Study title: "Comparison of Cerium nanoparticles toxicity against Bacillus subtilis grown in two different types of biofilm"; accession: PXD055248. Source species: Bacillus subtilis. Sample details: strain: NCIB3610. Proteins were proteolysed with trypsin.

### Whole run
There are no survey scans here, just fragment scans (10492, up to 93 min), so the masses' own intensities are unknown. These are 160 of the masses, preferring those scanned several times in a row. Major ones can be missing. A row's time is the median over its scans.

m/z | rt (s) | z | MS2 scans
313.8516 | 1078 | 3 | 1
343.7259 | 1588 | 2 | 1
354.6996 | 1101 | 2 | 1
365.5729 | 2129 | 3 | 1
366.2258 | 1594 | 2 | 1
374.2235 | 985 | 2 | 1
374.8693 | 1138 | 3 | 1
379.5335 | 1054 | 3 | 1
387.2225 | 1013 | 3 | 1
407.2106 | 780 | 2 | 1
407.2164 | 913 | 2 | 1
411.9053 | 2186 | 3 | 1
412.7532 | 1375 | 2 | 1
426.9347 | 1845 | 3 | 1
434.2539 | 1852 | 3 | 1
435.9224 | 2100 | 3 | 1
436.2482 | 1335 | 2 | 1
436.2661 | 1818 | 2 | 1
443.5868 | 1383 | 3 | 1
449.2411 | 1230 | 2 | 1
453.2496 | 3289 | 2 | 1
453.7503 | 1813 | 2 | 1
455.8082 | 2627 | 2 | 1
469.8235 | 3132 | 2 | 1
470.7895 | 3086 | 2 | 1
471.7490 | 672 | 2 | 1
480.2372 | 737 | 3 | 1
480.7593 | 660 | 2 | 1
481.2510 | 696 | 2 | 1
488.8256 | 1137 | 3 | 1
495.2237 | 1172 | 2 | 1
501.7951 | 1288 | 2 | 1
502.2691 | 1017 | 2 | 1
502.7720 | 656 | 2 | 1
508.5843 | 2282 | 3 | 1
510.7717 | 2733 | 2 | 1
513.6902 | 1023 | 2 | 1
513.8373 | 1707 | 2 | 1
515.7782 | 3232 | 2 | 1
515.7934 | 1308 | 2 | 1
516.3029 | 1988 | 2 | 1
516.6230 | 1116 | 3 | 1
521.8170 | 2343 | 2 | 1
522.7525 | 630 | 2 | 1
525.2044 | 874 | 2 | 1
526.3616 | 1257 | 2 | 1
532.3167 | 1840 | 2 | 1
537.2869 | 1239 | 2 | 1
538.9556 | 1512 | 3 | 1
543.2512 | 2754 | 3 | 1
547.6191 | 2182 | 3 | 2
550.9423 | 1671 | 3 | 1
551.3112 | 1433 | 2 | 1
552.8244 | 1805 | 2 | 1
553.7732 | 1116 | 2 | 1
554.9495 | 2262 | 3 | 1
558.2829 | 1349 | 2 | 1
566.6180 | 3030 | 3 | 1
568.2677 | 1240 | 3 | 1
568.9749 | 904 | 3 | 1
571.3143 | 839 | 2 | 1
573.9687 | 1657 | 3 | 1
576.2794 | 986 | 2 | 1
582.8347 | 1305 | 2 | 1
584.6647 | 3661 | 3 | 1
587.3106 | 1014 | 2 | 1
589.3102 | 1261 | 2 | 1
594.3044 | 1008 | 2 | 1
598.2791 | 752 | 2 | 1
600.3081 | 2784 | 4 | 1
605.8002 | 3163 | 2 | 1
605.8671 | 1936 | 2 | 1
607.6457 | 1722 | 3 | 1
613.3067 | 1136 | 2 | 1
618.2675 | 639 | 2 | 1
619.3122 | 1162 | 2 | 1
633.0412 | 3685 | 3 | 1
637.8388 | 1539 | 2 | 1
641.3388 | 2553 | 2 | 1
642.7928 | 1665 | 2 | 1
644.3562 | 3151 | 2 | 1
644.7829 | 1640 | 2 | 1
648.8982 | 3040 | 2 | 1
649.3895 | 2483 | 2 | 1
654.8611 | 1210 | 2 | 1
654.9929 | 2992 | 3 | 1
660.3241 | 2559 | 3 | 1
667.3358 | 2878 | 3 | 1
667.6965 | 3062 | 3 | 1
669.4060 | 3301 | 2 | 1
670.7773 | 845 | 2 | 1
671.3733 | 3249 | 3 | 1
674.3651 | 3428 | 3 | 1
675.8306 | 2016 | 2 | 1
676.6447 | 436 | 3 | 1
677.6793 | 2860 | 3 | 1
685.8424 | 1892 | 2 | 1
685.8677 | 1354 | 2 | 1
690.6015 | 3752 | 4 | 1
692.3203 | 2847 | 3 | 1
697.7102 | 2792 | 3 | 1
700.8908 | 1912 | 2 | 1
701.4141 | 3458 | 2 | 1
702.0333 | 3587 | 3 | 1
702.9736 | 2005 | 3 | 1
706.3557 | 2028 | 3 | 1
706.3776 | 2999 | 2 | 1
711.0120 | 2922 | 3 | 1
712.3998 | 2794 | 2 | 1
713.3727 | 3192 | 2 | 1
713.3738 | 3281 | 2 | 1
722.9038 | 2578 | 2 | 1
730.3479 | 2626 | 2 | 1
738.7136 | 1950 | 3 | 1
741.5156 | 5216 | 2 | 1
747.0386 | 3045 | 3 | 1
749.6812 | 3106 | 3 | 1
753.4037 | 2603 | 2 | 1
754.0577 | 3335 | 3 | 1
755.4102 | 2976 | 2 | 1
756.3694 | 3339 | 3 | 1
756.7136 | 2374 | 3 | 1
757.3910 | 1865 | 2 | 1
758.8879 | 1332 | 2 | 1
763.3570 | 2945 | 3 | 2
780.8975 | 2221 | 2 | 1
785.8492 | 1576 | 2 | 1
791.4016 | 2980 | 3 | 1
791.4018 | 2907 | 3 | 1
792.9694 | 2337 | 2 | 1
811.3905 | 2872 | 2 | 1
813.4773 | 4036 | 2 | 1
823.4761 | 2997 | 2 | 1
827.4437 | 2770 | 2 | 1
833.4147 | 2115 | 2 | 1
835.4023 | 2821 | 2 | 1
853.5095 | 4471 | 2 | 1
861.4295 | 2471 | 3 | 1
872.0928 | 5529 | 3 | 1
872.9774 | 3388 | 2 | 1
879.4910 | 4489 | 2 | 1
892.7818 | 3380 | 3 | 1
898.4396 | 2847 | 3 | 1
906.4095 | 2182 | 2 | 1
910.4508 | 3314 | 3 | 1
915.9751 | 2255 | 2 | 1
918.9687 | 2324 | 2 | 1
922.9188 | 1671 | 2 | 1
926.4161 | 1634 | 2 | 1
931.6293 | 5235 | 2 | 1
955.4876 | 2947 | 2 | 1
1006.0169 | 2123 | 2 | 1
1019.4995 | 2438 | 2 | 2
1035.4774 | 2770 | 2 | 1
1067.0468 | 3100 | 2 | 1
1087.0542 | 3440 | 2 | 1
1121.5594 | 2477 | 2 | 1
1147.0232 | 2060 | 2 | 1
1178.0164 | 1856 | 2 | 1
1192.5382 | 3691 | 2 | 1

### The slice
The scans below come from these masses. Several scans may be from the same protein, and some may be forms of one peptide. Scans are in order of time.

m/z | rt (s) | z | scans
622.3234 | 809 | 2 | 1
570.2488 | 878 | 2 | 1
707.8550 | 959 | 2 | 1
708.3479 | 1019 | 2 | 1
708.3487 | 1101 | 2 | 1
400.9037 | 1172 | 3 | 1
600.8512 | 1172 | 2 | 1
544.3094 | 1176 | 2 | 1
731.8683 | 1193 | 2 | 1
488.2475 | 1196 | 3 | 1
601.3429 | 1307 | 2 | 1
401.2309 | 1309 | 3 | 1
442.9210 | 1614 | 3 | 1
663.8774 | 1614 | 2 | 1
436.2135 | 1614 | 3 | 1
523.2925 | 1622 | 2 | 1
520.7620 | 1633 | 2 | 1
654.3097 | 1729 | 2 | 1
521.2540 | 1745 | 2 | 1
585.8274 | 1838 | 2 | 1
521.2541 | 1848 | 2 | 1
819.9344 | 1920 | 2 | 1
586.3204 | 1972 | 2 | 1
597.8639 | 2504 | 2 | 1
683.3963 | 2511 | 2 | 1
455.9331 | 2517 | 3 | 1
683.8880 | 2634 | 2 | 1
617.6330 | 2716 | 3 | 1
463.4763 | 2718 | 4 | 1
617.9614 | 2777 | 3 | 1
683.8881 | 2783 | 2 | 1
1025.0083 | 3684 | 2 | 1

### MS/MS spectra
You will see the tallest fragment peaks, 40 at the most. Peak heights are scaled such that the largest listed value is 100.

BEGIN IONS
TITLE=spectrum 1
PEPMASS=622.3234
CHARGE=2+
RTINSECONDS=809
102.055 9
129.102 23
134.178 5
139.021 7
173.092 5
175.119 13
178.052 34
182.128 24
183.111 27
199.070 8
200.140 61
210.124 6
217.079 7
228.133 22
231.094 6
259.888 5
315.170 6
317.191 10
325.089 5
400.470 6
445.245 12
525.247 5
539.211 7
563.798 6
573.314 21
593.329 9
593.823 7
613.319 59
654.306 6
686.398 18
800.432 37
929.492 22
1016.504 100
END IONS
Matches: {"QVSENLQQAAR": "99%"}
Assigned peaks: {"175.12": "y1 +R", "317.19": "y3 +AA", "445.25": "y4 +Q", "573.31": "y5 +Q", "686.40": "y6 +L", "800.43": "y7 +N", "929.49": "y8 +E", "1016.50": "y9 +S", "228.13": "b2 +QV", "315.17": "b3 +S", "210.12": "b2-H2O", "654.31": "b6-NH3", "200.14": "a2", "613.32": "prec-H2O++", "199.07": "int. SE-H2O", "217.08": "int. SE", "102.06": "immonium E"}

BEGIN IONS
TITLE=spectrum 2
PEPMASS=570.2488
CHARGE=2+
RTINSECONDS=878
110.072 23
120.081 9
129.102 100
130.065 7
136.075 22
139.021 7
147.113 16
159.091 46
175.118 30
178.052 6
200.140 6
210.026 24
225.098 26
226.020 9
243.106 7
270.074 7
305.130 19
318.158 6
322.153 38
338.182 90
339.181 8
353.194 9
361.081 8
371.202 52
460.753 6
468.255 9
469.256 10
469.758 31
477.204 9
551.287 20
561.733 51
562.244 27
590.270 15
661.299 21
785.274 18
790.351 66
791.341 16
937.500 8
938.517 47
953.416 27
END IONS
Matches: {"WYEAHDYR": "99%"}
Assigned peaks: {"175.12": "y1 +R", "338.18": "y2 +Y", "590.27": "y4 +HD", "661.30": "y5 +A", "790.35": "y6 +E", "953.42": "y7 +Y", "477.20": "y7++", "322.15": "a2", "561.73": "prec-NH3++", "110.07": "immonium H", "136.08": "immonium Y", "159.09": "immonium W"}

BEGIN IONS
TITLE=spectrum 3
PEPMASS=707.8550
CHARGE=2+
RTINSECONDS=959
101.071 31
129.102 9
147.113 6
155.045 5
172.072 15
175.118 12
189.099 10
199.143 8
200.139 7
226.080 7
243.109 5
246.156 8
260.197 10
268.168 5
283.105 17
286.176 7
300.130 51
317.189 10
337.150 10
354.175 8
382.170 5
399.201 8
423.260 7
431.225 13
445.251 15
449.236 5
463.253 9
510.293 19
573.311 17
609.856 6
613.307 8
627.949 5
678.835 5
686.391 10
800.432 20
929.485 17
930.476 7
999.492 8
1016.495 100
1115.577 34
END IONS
Relative to scan 1, this peptide measures about 171.06 Da heavier. Recurring here: that scan's y1, y3, y4, y5, y6, y7, y8 and y9. Moved by the same mass: scan 1's b2 to 399.20 (b4 here).
Matches: {"GNQVSENLQQAAR": "99%"}
Assigned peaks: {"175.12": "y1 +R", "246.16": "y2 +A", "317.19": "y3 +A", "445.25": "y4 +Q", "573.31": "y5 +Q", "686.39": "y6 +L", "800.43": "y7 +N", "929.49": "y8 +E", "1016.50": "y9 +S", "1115.58": "y10 +V", "172.07": "b2 +GN", "300.13": "b3 +Q", "399.20": "b4 +V", "999.49": "y9-NH3", "613.31": "y11-H2O++", "155.05": "b2-NH3", "283.11": "b3-NH3", "382.17": "b4-NH3", "243.11": "int. NQ", "101.07": "immonium Q"}

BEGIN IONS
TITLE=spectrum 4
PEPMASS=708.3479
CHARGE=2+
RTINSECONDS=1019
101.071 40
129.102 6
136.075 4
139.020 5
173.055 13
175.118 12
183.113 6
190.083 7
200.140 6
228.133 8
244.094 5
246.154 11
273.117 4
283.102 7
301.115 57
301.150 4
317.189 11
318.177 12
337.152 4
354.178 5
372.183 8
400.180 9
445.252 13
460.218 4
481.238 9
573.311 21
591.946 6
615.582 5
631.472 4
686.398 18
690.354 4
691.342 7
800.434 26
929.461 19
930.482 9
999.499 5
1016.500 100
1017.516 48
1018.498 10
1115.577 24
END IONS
Compared with scan 3, this peptide measures about 0.99 Da heavier. Recurring here: that scan's y2, y3, y4, y5, y6, y7, y9 and y10. Moved by the same mass: that scan's b2 to 173.06, b3 to 301.12, b4 to 400.18.
Matches: {"GN(deam)QVSENLQQAAR": "95%"}
Assigned peaks: {"175.12": "y1 +R", "246.15": "y2 +A", "317.19": "y3 +A", "445.25": "y4 +Q", "573.31": "y5 +Q", "686.40": "y6 +L", "800.43": "y7 +N", "1016.50": "y9 +SE", "1115.58": "y10 +V", "173.06": "b2 +GN(deam)", "301.12": "b3 +Q", "400.18": "b4 +V", "999.50": "y9-NH3", "283.10": "b3-H2O", "273.12": "a3", "372.18": "a4", "200.14": "int. QV-CO", "228.13": "int. QV", "244.09": "int. N(deam)Q", "101.07": "immonium Q"}

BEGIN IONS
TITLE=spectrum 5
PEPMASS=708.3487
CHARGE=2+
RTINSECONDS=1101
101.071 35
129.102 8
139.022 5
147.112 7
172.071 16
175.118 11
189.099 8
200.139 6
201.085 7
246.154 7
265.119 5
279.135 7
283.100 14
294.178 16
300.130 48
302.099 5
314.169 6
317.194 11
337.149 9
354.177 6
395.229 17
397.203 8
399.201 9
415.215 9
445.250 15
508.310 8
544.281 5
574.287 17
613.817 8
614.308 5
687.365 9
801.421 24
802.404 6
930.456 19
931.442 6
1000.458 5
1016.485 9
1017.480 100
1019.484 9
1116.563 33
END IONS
The same precursor as scan 4. A modification may sit on another residue here, which would move the fragments between the two sites. Shared peaks include scan 4's y1, y2, y3 and y4.
Matches: {"GNQVSENLQ(deam)QAAR": "95%"}
Assigned peaks: {"175.12": "y1 +R", "246.15": "y2 +A", "317.19": "y3 +A", "445.25": "y4 +Q", "574.29": "y5 +Q(deam)", "687.37": "y6 +L", "801.42": "y7 +N", "930.46": "y8 +E", "1017.48": "y9 +S", "1116.56": "y10 +V", "172.07": "b2 +GN", "300.13": "b3 +Q", "399.20": "b4 +V", "1000.46": "y9-NH3", "613.82": "y11-H2O++", "614.31": "y11-NH3++", "283.10": "b3-NH3", "101.07": "immonium Q"}

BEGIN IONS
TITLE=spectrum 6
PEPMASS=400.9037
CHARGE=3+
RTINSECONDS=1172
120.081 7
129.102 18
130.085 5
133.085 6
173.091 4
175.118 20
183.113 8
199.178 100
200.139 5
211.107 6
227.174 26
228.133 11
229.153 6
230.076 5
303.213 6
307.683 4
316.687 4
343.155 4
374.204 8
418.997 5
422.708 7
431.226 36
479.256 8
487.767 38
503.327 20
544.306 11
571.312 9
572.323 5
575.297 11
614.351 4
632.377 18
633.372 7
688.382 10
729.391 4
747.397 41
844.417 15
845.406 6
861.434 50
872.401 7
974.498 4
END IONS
Matches: {"ILLNDETVKR": "99%"}
Assigned peaks: {"175.12": "y1 +R", "303.21": "y2 +K", "503.33": "y4 +TV", "632.38": "y5 +E", "316.69": "y5++", "747.40": "y6 +D", "374.20": "y6++", "861.43": "y7 +N", "431.23": "y7++", "487.77": "y8++ +L", "544.31": "y9++ +L", "227.17": "b2 +IL", "614.35": "y5-H2O", "307.68": "y5-H2O++", "729.39": "y6-H2O", "844.42": "y7-NH3", "422.71": "y7-NH3++", "479.26": "y8-NH3++", "199.18": "a2", "200.14": "int. LN-CO", "228.13": "int. LN", "230.08": "int. ND"}

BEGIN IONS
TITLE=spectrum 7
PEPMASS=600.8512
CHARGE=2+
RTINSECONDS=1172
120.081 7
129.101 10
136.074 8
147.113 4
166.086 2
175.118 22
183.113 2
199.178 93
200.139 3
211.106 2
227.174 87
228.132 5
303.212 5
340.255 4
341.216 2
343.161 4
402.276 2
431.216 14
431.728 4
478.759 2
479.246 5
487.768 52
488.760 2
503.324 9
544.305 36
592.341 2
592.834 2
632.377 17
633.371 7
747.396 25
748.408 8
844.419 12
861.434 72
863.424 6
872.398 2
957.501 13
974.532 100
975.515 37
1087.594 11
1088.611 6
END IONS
The same neutral mass as scan 6, in a different charge state and at about the same time. Shared peaks include scan 6's y2, y4, y5, y6, y7, y7++, y8++ and y9++.
Matches: {"ILLNDETVKR": "99%"}
Assigned peaks: {"175.12": "y1 +R", "303.21": "y2 +K", "402.28": "y3 +V", "503.32": "y4 +T", "632.38": "y5 +E", "747.40": "y6 +D", "861.43": "y7 +N", "431.22": "y7++", "974.53": "y8 +L", "487.77": "y8++", "1087.59": "y9 +L", "544.31": "y9++", "227.17": "b2 +IL", "340.26": "b3 +L", "844.42": "y7-NH3", "957.50": "y8-NH3", "478.76": "y8-H2O++", "479.25": "y8-NH3++", "199.18": "a2", "592.34": "prec-NH3++", "200.14": "int. LN-CO", "228.13": "int. LN", "341.22": "int. LLN", "343.16": "int. LND"}

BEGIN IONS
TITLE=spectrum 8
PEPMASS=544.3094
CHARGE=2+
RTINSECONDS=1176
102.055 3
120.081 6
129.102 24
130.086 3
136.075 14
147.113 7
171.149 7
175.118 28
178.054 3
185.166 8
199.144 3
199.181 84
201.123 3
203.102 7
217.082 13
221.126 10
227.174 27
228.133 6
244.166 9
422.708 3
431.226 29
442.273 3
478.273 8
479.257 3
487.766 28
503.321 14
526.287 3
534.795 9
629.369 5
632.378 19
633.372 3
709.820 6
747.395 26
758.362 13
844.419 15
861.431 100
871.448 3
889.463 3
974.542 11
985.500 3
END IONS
Relative to scan 7, the neutral mass is about 113.08 Da lighter. The peaks in common include scan 7's y1, y4, y5, y6, y7, y7++, y8 and y8++.
Matches: {"LLNDETVKR": "99%"}
Assigned peaks: {"175.12": "y1 +R", "503.32": "y4 +TVK", "632.38": "y5 +E", "747.40": "y6 +D", "861.43": "y7 +N", "431.23": "y7++", "974.54": "y8 +L", "487.77": "y8++", "227.17": "b2 +LL", "844.42": "y7-NH3", "422.71": "y7-NH3++", "479.26": "y8-NH3++", "199.18": "a2", "201.12": "int. TV", "228.13": "int. LN", "102.06": "immonium E"}

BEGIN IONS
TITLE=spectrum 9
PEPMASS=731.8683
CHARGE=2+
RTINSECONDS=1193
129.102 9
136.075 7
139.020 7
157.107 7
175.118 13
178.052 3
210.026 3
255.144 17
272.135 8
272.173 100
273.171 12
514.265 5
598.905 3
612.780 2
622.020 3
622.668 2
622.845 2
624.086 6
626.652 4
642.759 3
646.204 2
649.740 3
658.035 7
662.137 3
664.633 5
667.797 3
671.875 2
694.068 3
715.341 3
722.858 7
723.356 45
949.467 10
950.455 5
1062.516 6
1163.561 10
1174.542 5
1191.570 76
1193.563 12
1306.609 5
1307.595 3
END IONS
Matches: {"RDIESNAYLEPR": "99%"}
Assigned peaks: {"175.12": "y1 +R", "272.17": "y2 +P", "949.47": "y8", "1306.61": "y11 +DIE", "272.14": "b2 +RD", "514.27": "b4 +IE", "715.34": "b6 +SN", "1062.52": "b9 +AYL", "1191.57": "b10 +E", "157.11": "y1-H2O", "255.14": "y2-NH3", "1174.54": "b10-NH3", "1163.56": "a10", "722.86": "prec-H2O++", "723.36": "prec-NH3++", "136.08": "immonium Y"}

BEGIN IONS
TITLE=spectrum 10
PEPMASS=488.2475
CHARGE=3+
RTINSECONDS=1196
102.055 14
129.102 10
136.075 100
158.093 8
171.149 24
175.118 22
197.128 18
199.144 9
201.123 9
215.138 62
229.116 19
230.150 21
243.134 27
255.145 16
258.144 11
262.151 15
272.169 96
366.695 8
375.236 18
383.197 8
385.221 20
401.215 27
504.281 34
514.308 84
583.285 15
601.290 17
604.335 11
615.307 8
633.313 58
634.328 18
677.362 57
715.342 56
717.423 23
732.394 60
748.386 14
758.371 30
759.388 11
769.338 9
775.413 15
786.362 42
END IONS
The same neutral mass as scan 9, in a different charge state and at about the same time. Recurring here: scan 9's b6, y1 and y2.
Matches: {"RDIESNAYLEPR": "99%"}
Assigned peaks: {"175.12": "y1 +R", "272.17": "y2 +P", "401.22": "y3 +E", "514.31": "y4 +L", "677.36": "y5 +Y", "748.39": "y6 +A", "385.22": "b3 +RDI", "601.29": "b5 +ES", "715.34": "b6 +N", "786.36": "b7 +A", "158.09": "y1-NH3", "255.15": "y2-NH3", "383.20": "y3-H2O", "583.29": "b5-H2O", "769.34": "b7-NH3", "201.12": "int. DI-CO", "215.14": "int. IE-CO", "229.12": "int. DI", "243.13": "int. IE", "102.06": "immonium E", "136.08": "immonium Y"}

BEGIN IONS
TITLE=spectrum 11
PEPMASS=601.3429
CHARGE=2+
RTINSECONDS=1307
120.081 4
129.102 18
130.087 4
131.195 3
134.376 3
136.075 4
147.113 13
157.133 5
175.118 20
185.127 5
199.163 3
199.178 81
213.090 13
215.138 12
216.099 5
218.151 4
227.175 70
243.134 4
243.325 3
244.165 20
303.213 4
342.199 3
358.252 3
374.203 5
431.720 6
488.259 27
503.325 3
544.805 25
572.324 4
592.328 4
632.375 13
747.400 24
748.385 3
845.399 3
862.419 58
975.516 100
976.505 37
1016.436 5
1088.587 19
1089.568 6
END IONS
Compared with scan 6, this peptide measures about 0.98 Da heavier. Shared peaks include that scan's b2, y1, y2, y4, y5, y6 and y6++. Moved by the same mass, divided by the ion's charge: scan 6's y7 to 862.42, y7++ to 431.72, y8++ to 488.26, y9++ to 544.81.
Matches: {"ILLN(deam)DETVKR": "99%"}
Assigned peaks: {"175.12": "y1 +R", "303.21": "y2 +K", "503.33": "y4 +TV", "632.38": "y5 +E", "747.40": "y6 +D", "374.20": "y6++", "862.42": "y7 +N(deam)", "431.72": "y7++", "975.52": "y8 +L", "488.26": "y8++", "1088.59": "y9 +L", "544.81": "y9++", "227.18": "b2 +IL", "845.40": "y7-NH3", "199.18": "a2", "592.33": "prec-H2O++"}

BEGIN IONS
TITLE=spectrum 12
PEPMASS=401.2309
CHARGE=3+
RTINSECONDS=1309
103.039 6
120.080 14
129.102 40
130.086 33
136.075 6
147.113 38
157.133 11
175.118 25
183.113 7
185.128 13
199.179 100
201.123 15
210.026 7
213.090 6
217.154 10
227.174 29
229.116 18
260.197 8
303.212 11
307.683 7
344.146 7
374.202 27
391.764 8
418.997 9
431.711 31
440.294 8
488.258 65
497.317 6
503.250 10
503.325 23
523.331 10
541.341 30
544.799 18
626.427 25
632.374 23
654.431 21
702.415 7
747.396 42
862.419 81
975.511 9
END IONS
Same neutral mass as scan 11, at another charge and at about the same time. Shared peaks include scan 11's y5, y6, y6++, y7, y7++, y8, y8++ and y9++.
Matches: {"ILLN(deam)DETVKR": "99%"}
Assigned peaks: {"175.12": "y1 +R", "303.21": "y2 +K", "503.33": "y4 +TV", "632.37": "y5 +E", "747.40": "y6 +D", "374.20": "y6++", "862.42": "y7 +N(deam)", "431.71": "y7++", "975.51": "y8 +L", "488.26": "y8++", "544.80": "y9++ +L", "227.17": "b2 +IL", "307.68": "y5-H2O++", "199.18": "a2", "183.11": "int. TV-H2O", "201.12": "int. TV", "229.12": "int. LN(deam)", "344.15": "int. LN(deam)D"}

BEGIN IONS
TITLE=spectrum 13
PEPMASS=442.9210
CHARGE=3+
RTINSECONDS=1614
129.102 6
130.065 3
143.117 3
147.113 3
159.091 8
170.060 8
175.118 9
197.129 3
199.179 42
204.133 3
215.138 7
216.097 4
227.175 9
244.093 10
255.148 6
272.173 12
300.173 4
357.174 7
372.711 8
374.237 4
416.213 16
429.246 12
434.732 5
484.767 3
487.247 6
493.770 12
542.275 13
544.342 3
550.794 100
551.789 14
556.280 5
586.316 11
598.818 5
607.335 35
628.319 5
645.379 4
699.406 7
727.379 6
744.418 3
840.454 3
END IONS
Matches: {"LLNEIVENARR": "99%"}
Assigned peaks: {"175.12": "y1 +R", "744.42": "y6", "372.71": "y6++", "429.25": "y7++ +I", "493.77": "y8++ +E", "550.79": "y9++ +N", "607.34": "y10++ +L", "227.18": "b2 +LL", "628.32": "y5-NH3", "727.38": "y6-NH3", "840.45": "y7-NH3", "484.77": "y8-H2O++", "542.28": "y9-NH3++", "598.82": "y10-NH3++", "199.18": "a2", "216.10": "int. NE-CO", "244.09": "int. NE", "357.17": "int. LNE"}

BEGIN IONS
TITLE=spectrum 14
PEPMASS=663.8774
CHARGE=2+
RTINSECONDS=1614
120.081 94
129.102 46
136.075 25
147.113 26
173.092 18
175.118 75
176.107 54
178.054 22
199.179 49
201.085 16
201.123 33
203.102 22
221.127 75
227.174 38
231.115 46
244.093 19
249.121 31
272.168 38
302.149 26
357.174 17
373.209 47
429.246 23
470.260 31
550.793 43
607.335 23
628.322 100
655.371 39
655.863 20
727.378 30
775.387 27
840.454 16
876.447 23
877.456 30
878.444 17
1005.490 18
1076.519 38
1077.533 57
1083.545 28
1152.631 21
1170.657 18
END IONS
The same neutral mass as scan 13, in a different charge state and at about the same time. Shared peaks include that scan's b2, y1, y7++, y9++ and y10++.
Matches: {"LLNEIVENARR": "90%"}
Assigned peaks: {"175.12": "y1 +R", "429.25": "y7++", "550.79": "y9++ +NE", "607.34": "y10++ +L", "227.17": "b2 +LL", "470.26": "b4 +NE", "1152.63": "b10", "628.32": "y5-NH3", "727.38": "y6-NH3", "840.45": "y7-NH3", "1083.55": "y9-NH3", "199.18": "a2", "655.37": "prec-NH3++", "357.17": "int. LNE"}
Probable second peptide in the scan: FTAETFPASPEK (2+, m/z 662.82): y1 147.11, b2 249.12, y3 373.21, y8 876.45, y9 1005.49, y10 1076.52

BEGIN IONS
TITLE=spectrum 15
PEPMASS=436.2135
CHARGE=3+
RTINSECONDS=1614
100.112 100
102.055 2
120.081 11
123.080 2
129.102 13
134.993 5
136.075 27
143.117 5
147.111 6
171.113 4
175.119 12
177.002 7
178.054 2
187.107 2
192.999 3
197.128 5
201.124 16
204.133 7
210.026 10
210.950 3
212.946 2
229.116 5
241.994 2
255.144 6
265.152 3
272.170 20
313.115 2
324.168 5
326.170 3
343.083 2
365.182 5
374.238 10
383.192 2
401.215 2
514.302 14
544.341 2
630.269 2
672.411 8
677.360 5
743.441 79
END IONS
Relative to scan 10, this peptide measures about 156.10 Da lighter. Recurring here: scan 10's y1, y2, y3, y4 and y5. Moved by the same mass: that scan's b3 to 229.12 (b2 here), b7 to 630.27 (b6 here).
Matches: {"DIESNAYLEPR": "99%"}
Assigned peaks: {"175.12": "y1 +R", "272.17": "y2 +P", "401.22": "y3 +E", "514.30": "y4 +L", "677.36": "y5 +Y", "229.12": "b2 +DI", "630.27": "b6", "255.14": "y2-NH3", "201.12": "a2", "102.06": "immonium E", "136.08": "immonium Y"}

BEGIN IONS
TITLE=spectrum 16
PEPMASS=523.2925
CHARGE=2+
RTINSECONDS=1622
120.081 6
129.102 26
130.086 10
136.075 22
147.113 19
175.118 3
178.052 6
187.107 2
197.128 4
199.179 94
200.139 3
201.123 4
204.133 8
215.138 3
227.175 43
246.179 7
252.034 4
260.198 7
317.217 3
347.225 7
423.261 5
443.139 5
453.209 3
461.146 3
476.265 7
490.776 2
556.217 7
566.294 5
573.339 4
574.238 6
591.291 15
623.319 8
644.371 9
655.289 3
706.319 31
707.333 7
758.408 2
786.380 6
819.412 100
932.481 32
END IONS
Compared with scan 12, the neutral mass is about 156.10 Da lighter. The peaks in common include that scan's b2. Shifted by that mass: that scan's y2 to 147.11 (y1 here), y4 to 347.23 (y3 here), y5 to 476.27 (y4 here), y6 to 591.29 (y5 here), y7 to 706.32 (y6 here).
Matches: {"ILLN(deam)DETVK": "99%"}
Assigned peaks: {"147.11": "y1 +K", "246.18": "y2 +V", "347.23": "y3 +T", "476.27": "y4 +E", "591.29": "y5 +D", "706.32": "y6 +N(deam)", "819.41": "y7 +L", "932.48": "y8 +L", "227.18": "b2 +IL", "129.10": "y1-H2O", "130.09": "y1-NH3", "199.18": "a2", "201.12": "int. TV", "461.15": "int. N(deam)DET"}

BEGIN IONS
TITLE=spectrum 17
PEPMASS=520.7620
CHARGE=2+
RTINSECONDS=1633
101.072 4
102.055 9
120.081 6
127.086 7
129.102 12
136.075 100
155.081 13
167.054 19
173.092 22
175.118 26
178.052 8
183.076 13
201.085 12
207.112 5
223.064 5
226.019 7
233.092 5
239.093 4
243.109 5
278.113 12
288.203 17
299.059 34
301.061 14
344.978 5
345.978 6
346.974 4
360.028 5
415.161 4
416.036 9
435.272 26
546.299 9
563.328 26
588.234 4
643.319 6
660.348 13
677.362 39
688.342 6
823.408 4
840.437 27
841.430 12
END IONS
Matches: {"EAYNQFLR": "99%"}
Assigned peaks: {"175.12": "y1 +R", "288.20": "y2 +L", "435.27": "y3 +F", "563.33": "y4 +Q", "677.36": "y5 +N", "840.44": "y6 +Y", "201.09": "b2 +EA", "546.30": "y4-NH3", "660.35": "y5-NH3", "823.41": "y6-NH3", "183.08": "b2-H2O", "588.23": "b5-H2O", "102.06": "a1", "173.09": "a2", "243.11": "int. NQ", "278.11": "int. YN", "101.07": "immonium Q", "120.08": "immonium F", "136.08": "immonium Y"}

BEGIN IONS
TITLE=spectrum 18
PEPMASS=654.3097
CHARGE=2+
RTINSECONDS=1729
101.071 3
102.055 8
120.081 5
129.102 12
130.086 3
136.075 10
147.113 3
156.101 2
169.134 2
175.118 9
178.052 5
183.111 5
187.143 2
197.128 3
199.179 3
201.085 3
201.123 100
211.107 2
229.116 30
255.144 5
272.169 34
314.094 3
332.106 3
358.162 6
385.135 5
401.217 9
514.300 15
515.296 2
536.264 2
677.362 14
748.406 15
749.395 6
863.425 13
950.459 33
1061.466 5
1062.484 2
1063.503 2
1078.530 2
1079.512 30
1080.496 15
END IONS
Against scan 15, the neutral mass is about 0.99 Da heavier. The peaks in common include scan 15's b2, y1, y2, y3, y4 and y5.
Matches: {"DIESN(deam)AYLEPR": "98%"}
Assigned peaks: {"175.12": "y1 +R", "272.17": "y2 +P", "401.22": "y3 +E", "514.30": "y4 +L", "677.36": "y5 +Y", "748.41": "y6 +A", "863.43": "y7 +N(deam)", "950.46": "y8 +S", "1079.51": "y9 +E", "229.12": "b2 +DI", "358.16": "b3 +E", "255.14": "y2-NH3", "1062.48": "y9-NH3", "211.11": "b2-H2O", "201.12": "a2", "102.06": "immonium E", "136.08": "immonium Y"}

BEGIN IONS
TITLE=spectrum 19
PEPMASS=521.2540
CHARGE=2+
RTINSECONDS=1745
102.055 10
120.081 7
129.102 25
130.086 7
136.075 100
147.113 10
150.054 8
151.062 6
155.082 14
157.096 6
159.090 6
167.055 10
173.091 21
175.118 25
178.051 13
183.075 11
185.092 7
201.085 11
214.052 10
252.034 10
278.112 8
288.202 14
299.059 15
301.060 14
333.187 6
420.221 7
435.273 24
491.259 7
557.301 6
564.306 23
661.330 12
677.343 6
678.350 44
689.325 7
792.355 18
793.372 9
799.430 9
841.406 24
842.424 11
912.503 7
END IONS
Compared with scan 17, the neutral mass is about 0.98 Da heavier. Shared peaks include that scan's b2, y1, y2 and y3. Shifted by that mass: scan 17's y4 to 564.31, y5 to 678.35, y6 to 841.41.
Matches: {"EAYNQ(deam)FLR": "98%"}
Assigned peaks: {"175.12": "y1 +R", "288.20": "y2 +L", "435.27": "y3 +F", "564.31": "y4 +Q(deam)", "678.35": "y5 +N", "841.41": "y6 +Y", "201.09": "b2 +EA", "661.33": "y5-NH3", "183.08": "b2-H2O", "102.06": "a1", "173.09": "a2", "278.11": "int. YN", "120.08": "immonium F", "136.08": "immonium Y"}

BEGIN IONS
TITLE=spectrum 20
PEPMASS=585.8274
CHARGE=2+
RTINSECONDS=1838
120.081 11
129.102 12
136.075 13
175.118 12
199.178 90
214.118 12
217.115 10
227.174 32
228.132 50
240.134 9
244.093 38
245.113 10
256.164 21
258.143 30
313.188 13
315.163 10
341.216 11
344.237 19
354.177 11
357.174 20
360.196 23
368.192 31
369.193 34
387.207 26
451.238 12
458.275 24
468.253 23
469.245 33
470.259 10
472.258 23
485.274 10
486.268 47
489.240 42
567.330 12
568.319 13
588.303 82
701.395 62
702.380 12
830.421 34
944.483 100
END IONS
Against scan 14, the neutral mass is about 156.10 Da lighter. The peaks in common include scan 14's b2, b4 and y1.
Matches: {"LLNEIVENAR": "99%"}
Assigned peaks: {"175.12": "y1 +R", "360.20": "y3 +NA", "489.24": "y4 +E", "588.30": "y5 +V", "701.40": "y6 +I", "830.42": "y7 +E", "944.48": "y8 +N", "227.17": "b2 +LL", "341.22": "b3 +N", "470.26": "b4 +E", "199.18": "a2", "228.13": "int. LN", "244.09": "int. NE", "357.17": "int. LNE"}

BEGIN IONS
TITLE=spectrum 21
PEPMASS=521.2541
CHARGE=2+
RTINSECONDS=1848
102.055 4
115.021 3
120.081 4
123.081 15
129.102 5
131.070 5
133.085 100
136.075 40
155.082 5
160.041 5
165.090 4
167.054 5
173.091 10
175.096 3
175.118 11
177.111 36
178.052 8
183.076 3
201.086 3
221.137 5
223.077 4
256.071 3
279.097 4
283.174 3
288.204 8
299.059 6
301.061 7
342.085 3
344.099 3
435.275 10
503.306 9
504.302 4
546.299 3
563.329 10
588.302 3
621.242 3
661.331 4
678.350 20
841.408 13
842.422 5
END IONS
The same precursor as scan 19, but 2 min later. A modification may sit on another residue here, which would move the fragments between the two sites. Shared peaks include that scan's b2, y1, y2, y3, y5 and y6.
Matches: {"EAYN(deam)QFLR": "98%"}
Assigned peaks: {"175.12": "y1 +R", "288.20": "y2 +L", "435.28": "y3 +F", "563.33": "y4 +Q", "678.35": "y5 +N(deam)", "841.41": "y6 +Y", "201.09": "b2 +EA", "546.30": "y4-NH3", "661.33": "y5-NH3", "183.08": "b2-H2O", "102.06": "a1", "173.09": "a2", "120.08": "immonium F", "136.08": "immonium Y"}

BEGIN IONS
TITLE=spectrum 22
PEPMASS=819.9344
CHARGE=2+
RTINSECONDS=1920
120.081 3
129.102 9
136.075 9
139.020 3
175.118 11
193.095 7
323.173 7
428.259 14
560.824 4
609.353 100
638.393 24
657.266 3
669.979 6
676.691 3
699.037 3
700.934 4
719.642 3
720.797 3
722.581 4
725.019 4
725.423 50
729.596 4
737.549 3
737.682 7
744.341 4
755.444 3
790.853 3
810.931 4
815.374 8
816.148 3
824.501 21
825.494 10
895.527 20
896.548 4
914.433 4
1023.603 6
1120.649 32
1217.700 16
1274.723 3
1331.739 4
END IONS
Matches: {"GYSGGPPQAVSPIGPVR": "99%"}
Assigned peaks: {"175.12": "y1 +R", "428.26": "y4 +GPV", "638.39": "y6 +PI", "725.42": "y7 +S", "824.50": "y8 +V", "895.53": "y9 +A", "1023.60": "y10 +Q", "1120.65": "y11 +P", "560.82": "y11++", "1217.70": "y12 +P", "609.35": "y12++", "1274.72": "y13 +G", "1331.74": "y14 +G", "744.34": "b8", "815.37": "b9 +A", "914.43": "b10 +V", "193.10": "a2", "810.93": "prec-H2O++", "323.17": "int. PPQ", "136.08": "immonium Y"}

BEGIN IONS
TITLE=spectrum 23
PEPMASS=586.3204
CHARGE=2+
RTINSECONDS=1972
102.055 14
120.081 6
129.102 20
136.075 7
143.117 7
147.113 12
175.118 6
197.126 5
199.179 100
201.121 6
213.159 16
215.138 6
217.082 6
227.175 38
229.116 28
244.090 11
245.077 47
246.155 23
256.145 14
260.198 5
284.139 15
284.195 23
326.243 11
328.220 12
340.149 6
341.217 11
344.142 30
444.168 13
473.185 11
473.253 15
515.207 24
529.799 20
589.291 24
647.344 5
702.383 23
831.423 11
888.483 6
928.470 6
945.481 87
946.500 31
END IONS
Compared with scan 20, the neutral mass is about 0.99 Da heavier. Shared peaks include that scan's b2, b3 and y1. Moved by the same mass: that scan's y5 to 589.29, y6 to 702.38, y7 to 831.42.
Matches: {"LLNEIVEN(deam)AR": "98%"}
Assigned peaks: {"175.12": "y1 +R", "246.16": "y2 +A", "589.29": "y5 +VEN(deam)", "702.38": "y6 +I", "831.42": "y7 +E", "227.18": "b2 +LL", "341.22": "b3 +N", "199.18": "a2", "201.12": "int. VE-CO", "213.16": "int. IV", "217.08": "int. EN(deam)-CO", "229.12": "int. VE", "244.09": "int. NE", "245.08": "int. EN(deam)", "344.14": "int. VEN(deam)", "102.06": "immonium E"}

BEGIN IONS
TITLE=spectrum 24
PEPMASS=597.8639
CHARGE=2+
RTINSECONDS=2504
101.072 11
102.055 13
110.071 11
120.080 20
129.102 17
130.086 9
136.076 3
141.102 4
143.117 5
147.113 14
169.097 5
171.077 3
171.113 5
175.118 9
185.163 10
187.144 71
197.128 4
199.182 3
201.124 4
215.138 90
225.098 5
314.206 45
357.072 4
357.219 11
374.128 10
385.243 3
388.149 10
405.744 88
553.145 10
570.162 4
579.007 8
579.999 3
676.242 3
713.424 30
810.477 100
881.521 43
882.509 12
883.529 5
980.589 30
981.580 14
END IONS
Matches: {"TLVAPPLTNLR": "99%"}
Assigned peaks: {"175.12": "y1 +R", "713.42": "y6", "357.22": "y6++", "810.48": "y7 +P", "405.74": "y7++", "881.52": "y8 +A", "980.59": "y9 +V", "215.14": "b2 +TL", "314.21": "b3 +V", "385.24": "b4 +A", "197.13": "b2-H2O", "187.14": "a2", "141.10": "int. AP-CO", "143.12": "int. VA-CO", "169.10": "int. AP", "171.11": "int. VA"}

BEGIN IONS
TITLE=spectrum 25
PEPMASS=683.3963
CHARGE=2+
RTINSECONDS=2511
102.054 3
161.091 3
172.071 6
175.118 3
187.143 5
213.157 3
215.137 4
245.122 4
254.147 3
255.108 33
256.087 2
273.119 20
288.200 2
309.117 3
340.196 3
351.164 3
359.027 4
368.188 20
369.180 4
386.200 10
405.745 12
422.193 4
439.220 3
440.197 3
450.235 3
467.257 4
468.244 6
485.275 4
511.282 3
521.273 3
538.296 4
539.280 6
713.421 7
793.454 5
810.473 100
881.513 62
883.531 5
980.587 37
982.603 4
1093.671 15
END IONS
Against scan 24, the neutral mass is about 171.06 Da heavier. Recurring here: that scan's y1, y6, y7, y7++, y8 and y9. Shifted by that mass: that scan's b2 to 386.20 (b4 here), b3 to 485.28 (b5 here).
Matches: {"NGTLVAPPLTNLR": "99%"}
Assigned peaks: {"175.12": "y1 +R", "288.20": "y2 +L", "713.42": "y6", "810.47": "y7 +P", "405.75": "y7++", "881.51": "y8 +A", "980.59": "y9 +V", "1093.67": "y10 +L", "172.07": "b2 +NG", "273.12": "b3 +T", "386.20": "b4 +L", "485.28": "b5 +V", "793.45": "y7-NH3", "255.11": "b3-H2O", "368.19": "b4-H2O", "369.18": "b4-NH3", "467.26": "b5-H2O", "468.24": "b5-NH3", "538.30": "b6-H2O", "539.28": "b6-NH3", "245.12": "a3", "187.14": "int. TL-CO", "213.16": "int. LV", "215.14": "int. TL"}

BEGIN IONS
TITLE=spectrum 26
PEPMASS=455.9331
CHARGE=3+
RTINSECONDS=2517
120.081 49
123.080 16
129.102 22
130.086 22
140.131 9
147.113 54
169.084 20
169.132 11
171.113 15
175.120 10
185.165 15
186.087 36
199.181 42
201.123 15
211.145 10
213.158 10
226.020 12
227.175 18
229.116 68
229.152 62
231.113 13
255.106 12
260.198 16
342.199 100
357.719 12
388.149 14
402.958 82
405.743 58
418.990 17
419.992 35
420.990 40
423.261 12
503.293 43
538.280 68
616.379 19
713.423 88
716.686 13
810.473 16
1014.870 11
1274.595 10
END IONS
The same neutral mass as scan 25, in a different charge state and at about the same time. Shared peaks include that scan's y1, y6, y7 and y7++.
Matches: {"NGTLVAPPLTNLR": "90%"}
Assigned peaks: {"175.12": "y1 +R", "503.29": "y4 +TNL", "616.38": "y5 +L", "713.42": "y6 +P", "810.47": "y7 +P", "405.74": "y7++", "255.11": "b3-H2O"}

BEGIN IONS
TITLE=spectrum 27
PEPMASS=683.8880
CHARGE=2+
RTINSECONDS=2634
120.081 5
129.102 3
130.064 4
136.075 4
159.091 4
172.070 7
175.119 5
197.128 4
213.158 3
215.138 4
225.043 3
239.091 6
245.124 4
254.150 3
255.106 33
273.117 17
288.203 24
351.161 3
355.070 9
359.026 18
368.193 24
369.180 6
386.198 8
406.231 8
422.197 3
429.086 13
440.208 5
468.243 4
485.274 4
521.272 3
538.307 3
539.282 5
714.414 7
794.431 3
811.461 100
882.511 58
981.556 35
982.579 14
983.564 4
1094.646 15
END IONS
Relative to scan 25, this peptide measures about 0.98 Da heavier. The peaks in common include scan 25's b2, b3, b4, b5, y1 and y2. Moved by the same mass, divided by the ion's charge: scan 25's y6 to 714.41, y7 to 811.46, y7++ to 406.23, y8 to 882.51, y9 to 981.56.
Matches: {"NGTLVAPPLTN(deam)LR": "98%"}
Assigned peaks: {"175.12": "y1 +R", "288.20": "y2 +L", "714.41": "y6", "811.46": "y7 +P", "406.23": "y7++", "882.51": "y8 +A", "981.56": "y9 +V", "1094.65": "y10 +L", "172.07": "b2 +NG", "273.12": "b3 +T", "386.20": "b4 +L", "485.27": "b5 +V", "794.43": "y7-NH3", "255.11": "b3-H2O", "368.19": "b4-H2O", "369.18": "b4-NH3", "468.24": "b5-NH3", "538.31": "b6-H2O", "539.28": "b6-NH3", "245.12": "a3", "197.13": "int. TL-H2O", "213.16": "int. LV", "215.14": "int. TL"}

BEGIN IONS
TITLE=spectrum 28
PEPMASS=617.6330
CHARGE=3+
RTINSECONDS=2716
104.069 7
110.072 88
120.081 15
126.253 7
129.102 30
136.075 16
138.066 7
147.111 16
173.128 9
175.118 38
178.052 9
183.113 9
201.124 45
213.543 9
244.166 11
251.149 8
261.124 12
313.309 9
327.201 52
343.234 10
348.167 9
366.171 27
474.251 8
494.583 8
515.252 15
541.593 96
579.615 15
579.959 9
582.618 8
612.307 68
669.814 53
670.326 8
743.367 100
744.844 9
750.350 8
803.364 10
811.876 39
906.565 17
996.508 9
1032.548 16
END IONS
Matches: {"DIHFDFEYLRPQDR": "99%"}
Assigned peaks: {"175.12": "y1 +R", "515.25": "y4 +PQD", "474.25": "y7++ +YLR", "612.31": "y9++ +FE", "669.81": "y10++ +D", "743.37": "y11++ +F", "811.88": "y12++ +H", "541.59": "y12+++", "366.17": "b3 +DIH", "803.36": "y12-NH3++", "348.17": "b3-H2O", "201.12": "a2", "251.15": "int. IH", "110.07": "immonium H", "120.08": "immonium F", "136.08": "immonium Y"}

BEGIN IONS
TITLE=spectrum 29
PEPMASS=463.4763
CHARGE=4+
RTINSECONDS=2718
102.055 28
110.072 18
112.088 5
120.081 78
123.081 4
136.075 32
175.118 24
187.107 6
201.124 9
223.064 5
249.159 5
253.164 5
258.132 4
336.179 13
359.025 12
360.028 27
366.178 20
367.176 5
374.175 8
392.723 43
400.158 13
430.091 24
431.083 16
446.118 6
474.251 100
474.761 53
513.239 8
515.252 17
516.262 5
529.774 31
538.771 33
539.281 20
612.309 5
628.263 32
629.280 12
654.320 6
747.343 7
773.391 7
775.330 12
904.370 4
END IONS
The same neutral mass as scan 28, in a different charge state and at about the same time. The peaks in common include that scan's b3, y1, y4, y7++ and y9++.
Matches: {"DIHFDFEYLRPQDR": "99%"}
Assigned peaks: {"175.12": "y1 +R", "515.25": "y4 +PQD", "258.13": "y4++", "336.18": "y5++ +R", "392.72": "y6++ +L", "474.25": "y7++ +Y", "538.77": "y8++ +E", "612.31": "y9++ +F", "366.18": "b3 +DIH", "513.24": "b4 +F", "628.26": "b5 +D", "775.33": "b6 +F", "904.37": "b7 +E", "654.32": "y5-NH3", "529.77": "y8-H2O++", "201.12": "a2", "747.34": "a6", "400.16": "int. HFD", "102.06": "immonium E", "110.07": "immonium H", "120.08": "immonium F", "136.08": "immonium Y"}

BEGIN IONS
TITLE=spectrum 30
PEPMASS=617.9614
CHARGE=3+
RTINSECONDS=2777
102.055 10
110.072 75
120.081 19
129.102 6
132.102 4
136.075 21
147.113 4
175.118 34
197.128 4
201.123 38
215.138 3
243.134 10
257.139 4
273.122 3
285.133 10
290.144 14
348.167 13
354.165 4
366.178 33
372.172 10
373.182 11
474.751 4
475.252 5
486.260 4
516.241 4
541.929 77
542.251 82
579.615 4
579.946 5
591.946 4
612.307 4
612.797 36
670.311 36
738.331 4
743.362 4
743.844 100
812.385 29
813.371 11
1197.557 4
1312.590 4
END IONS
Relative to scan 28, this peptide measures about 0.99 Da heavier. Recurring here: that scan's b3 and y1. Shifted by that mass, divided by the ion's charge: that scan's y4 to 516.24, y7++ to 474.75, y9++ to 612.80, y10++ to 670.31, y11++ to 743.84.
Matches: {"DIHFDFEYLRPQ(deam)DR": "98%"}
Assigned peaks: {"175.12": "y1 +R", "290.14": "y2 +D", "516.24": "y4 +PQ(deam)", "474.75": "y7++ +YLR", "612.80": "y9++ +FE", "670.31": "y10++ +D", "743.84": "y11++ +F", "812.39": "y12++ +H", "579.62": "y13+++ +I", "366.18": "b3 +DIH", "273.12": "y2-NH3", "348.17": "b3-H2O", "201.12": "a2", "257.14": "int. HF-CO", "285.13": "int. HF", "102.06": "immonium E", "110.07": "immonium H", "120.08": "immonium F", "136.08": "immonium Y", "475.25": "y7++ M+1", "579.95": "y13+++ M+1"}

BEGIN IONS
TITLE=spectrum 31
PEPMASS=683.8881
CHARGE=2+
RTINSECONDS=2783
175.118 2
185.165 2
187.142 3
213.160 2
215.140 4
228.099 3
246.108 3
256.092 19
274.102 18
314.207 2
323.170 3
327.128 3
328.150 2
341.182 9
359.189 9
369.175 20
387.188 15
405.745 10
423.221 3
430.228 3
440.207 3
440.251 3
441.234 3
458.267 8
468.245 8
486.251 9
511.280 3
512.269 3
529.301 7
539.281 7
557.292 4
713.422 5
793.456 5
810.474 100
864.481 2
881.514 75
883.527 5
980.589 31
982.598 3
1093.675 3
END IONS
Relative to scan 25, this peptide measures about 0.98 Da heavier. Shared peaks include scan 25's y1, y6, y7, y7++, y8, y9 and y10. Moved by the same mass: scan 25's b3 to 274.10, b4 to 387.19, b5 to 486.25.
Matches: {"N(deam)GTLVAPPLTNLR": "98%"}
Assigned peaks: {"175.12": "y1 +R", "713.42": "y6", "810.47": "y7 +P", "405.75": "y7++", "881.51": "y8 +A", "980.59": "y9 +V", "1093.68": "y10 +L", "274.10": "b3 +N(deam)GT", "387.19": "b4 +L", "486.25": "b5 +V", "557.29": "b6 +A", "864.48": "b9 +PPL", "793.46": "y7-NH3", "256.09": "b3-H2O", "369.18": "b4-H2O", "468.25": "b5-H2O", "539.28": "b6-H2O", "246.11": "a3", "359.19": "a4", "529.30": "a6", "185.17": "int. LV-CO", "187.14": "int. TL-CO", "213.16": "int. LV", "215.14": "int. TL", "314.21": "int. TLV"}

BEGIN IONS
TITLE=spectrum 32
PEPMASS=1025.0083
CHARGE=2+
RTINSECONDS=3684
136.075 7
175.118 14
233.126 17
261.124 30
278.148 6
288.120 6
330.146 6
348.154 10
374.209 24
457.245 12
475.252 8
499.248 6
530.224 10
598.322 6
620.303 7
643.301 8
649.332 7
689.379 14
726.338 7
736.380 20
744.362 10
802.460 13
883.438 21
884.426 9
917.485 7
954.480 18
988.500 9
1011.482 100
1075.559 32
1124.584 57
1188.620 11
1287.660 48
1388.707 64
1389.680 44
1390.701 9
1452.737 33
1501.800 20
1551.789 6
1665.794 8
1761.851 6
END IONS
Matches: {"EASPYLTYLGAFSFQAQR": "99%"}
Assigned peaks: {"175.12": "y1 +R", "374.21": "y3 +AQ", "649.33": "y5 +FQ", "736.38": "y6 +S", "883.44": "y7 +F", "954.48": "y8 +A", "1011.48": "y9 +G", "1124.58": "y10 +L", "1287.66": "y11 +Y", "1388.71": "y12 +T", "1501.80": "y13 +L", "288.12": "b3 +EAS", "530.22": "b5-H2O", "643.30": "b6-H2O", "744.36": "b7-H2O", "261.12": "int. PY", "330.15": "int. SPY-H2O", "348.15": "int. SPY", "475.25": "int. PYLT", "136.08": "immonium Y"}
Probable second peptide in the scan: LGDVNVYTISADLPFAQAR (2+, m/z 1025.53): b5 499.25, b6 598.32, y7 802.46, y8 917.49, y10 1075.56

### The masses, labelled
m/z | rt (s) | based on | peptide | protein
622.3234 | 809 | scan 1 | QVSENLQQAAR | sleL
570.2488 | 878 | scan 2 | WYEAHDYR | sleL
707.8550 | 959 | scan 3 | GNQVSENLQQAAR | sleL
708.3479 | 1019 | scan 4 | GN(deam)QVSENLQQAAR | sleL
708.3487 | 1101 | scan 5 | GNQVSENLQ(deam)QAAR | sleL
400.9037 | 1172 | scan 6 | ILLNDETVKR | sleL
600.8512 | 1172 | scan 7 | ILLNDETVKR | sleL
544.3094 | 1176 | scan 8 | LLNDETVKR | sleL
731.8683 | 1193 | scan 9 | RDIESNAYLEPR | sleL
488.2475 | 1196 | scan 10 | RDIESNAYLEPR | sleL
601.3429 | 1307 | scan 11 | ILLN(deam)DETVKR | sleL
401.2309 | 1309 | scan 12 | ILLN(deam)DETVKR | sleL
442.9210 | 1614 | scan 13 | LLNEIVENARR | sleL
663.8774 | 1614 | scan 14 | LLNEIVENARR | sleL
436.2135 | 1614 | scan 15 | DIESNAYLEPR | sleL
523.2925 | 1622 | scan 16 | ILLN(deam)DETVK | sleL
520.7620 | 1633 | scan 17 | EAYNQFLR | sleL
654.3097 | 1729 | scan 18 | DIESN(deam)AYLEPR | sleL
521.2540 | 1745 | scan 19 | EAYNQ(deam)FLR | sleL
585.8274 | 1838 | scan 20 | LLNEIVENAR | sleL
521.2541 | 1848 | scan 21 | EAYN(deam)QFLR | sleL
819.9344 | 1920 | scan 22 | GYSGGPPQAVSPIGPVR | sleL
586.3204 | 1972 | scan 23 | LLNEIVEN(deam)AR | sleL
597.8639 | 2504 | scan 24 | TLVAPPLTNLR | sleL
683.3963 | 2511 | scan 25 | NGTLVAPPLTNLR | sleL
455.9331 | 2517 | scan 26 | NGTLVAPPLTNLR | sleL
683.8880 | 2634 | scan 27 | NGTLVAPPLTN(deam)LR | sleL
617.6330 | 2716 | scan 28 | DIHFDFEYLRPQDR | sleL
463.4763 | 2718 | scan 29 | DIHFDFEYLRPQDR | sleL
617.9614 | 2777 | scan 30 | DIHFDFEYLRPQ(deam)DR | sleL
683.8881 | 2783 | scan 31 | N(deam)GTLVAPPLTNLR | sleL
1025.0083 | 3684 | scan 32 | EASPYLTYLGAFSFQAQR | sleL

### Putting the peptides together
- Scans 1, 2, 3, 4, 5, 6, 7, 8, 9, 10, 11, 12, 13, 14, 15, 16, 17, 18, 19, 20, 21, 22, 23, 24, 25, 26, 27, 28, 29, 30, 31 and 32: 16 peptides of Cortical fragment-lytic enzyme (sleL, P37531). These scans cover residues 101-156, 185-194, 196-206, 211-232, 261-268 and 285-301 of its 431 residues.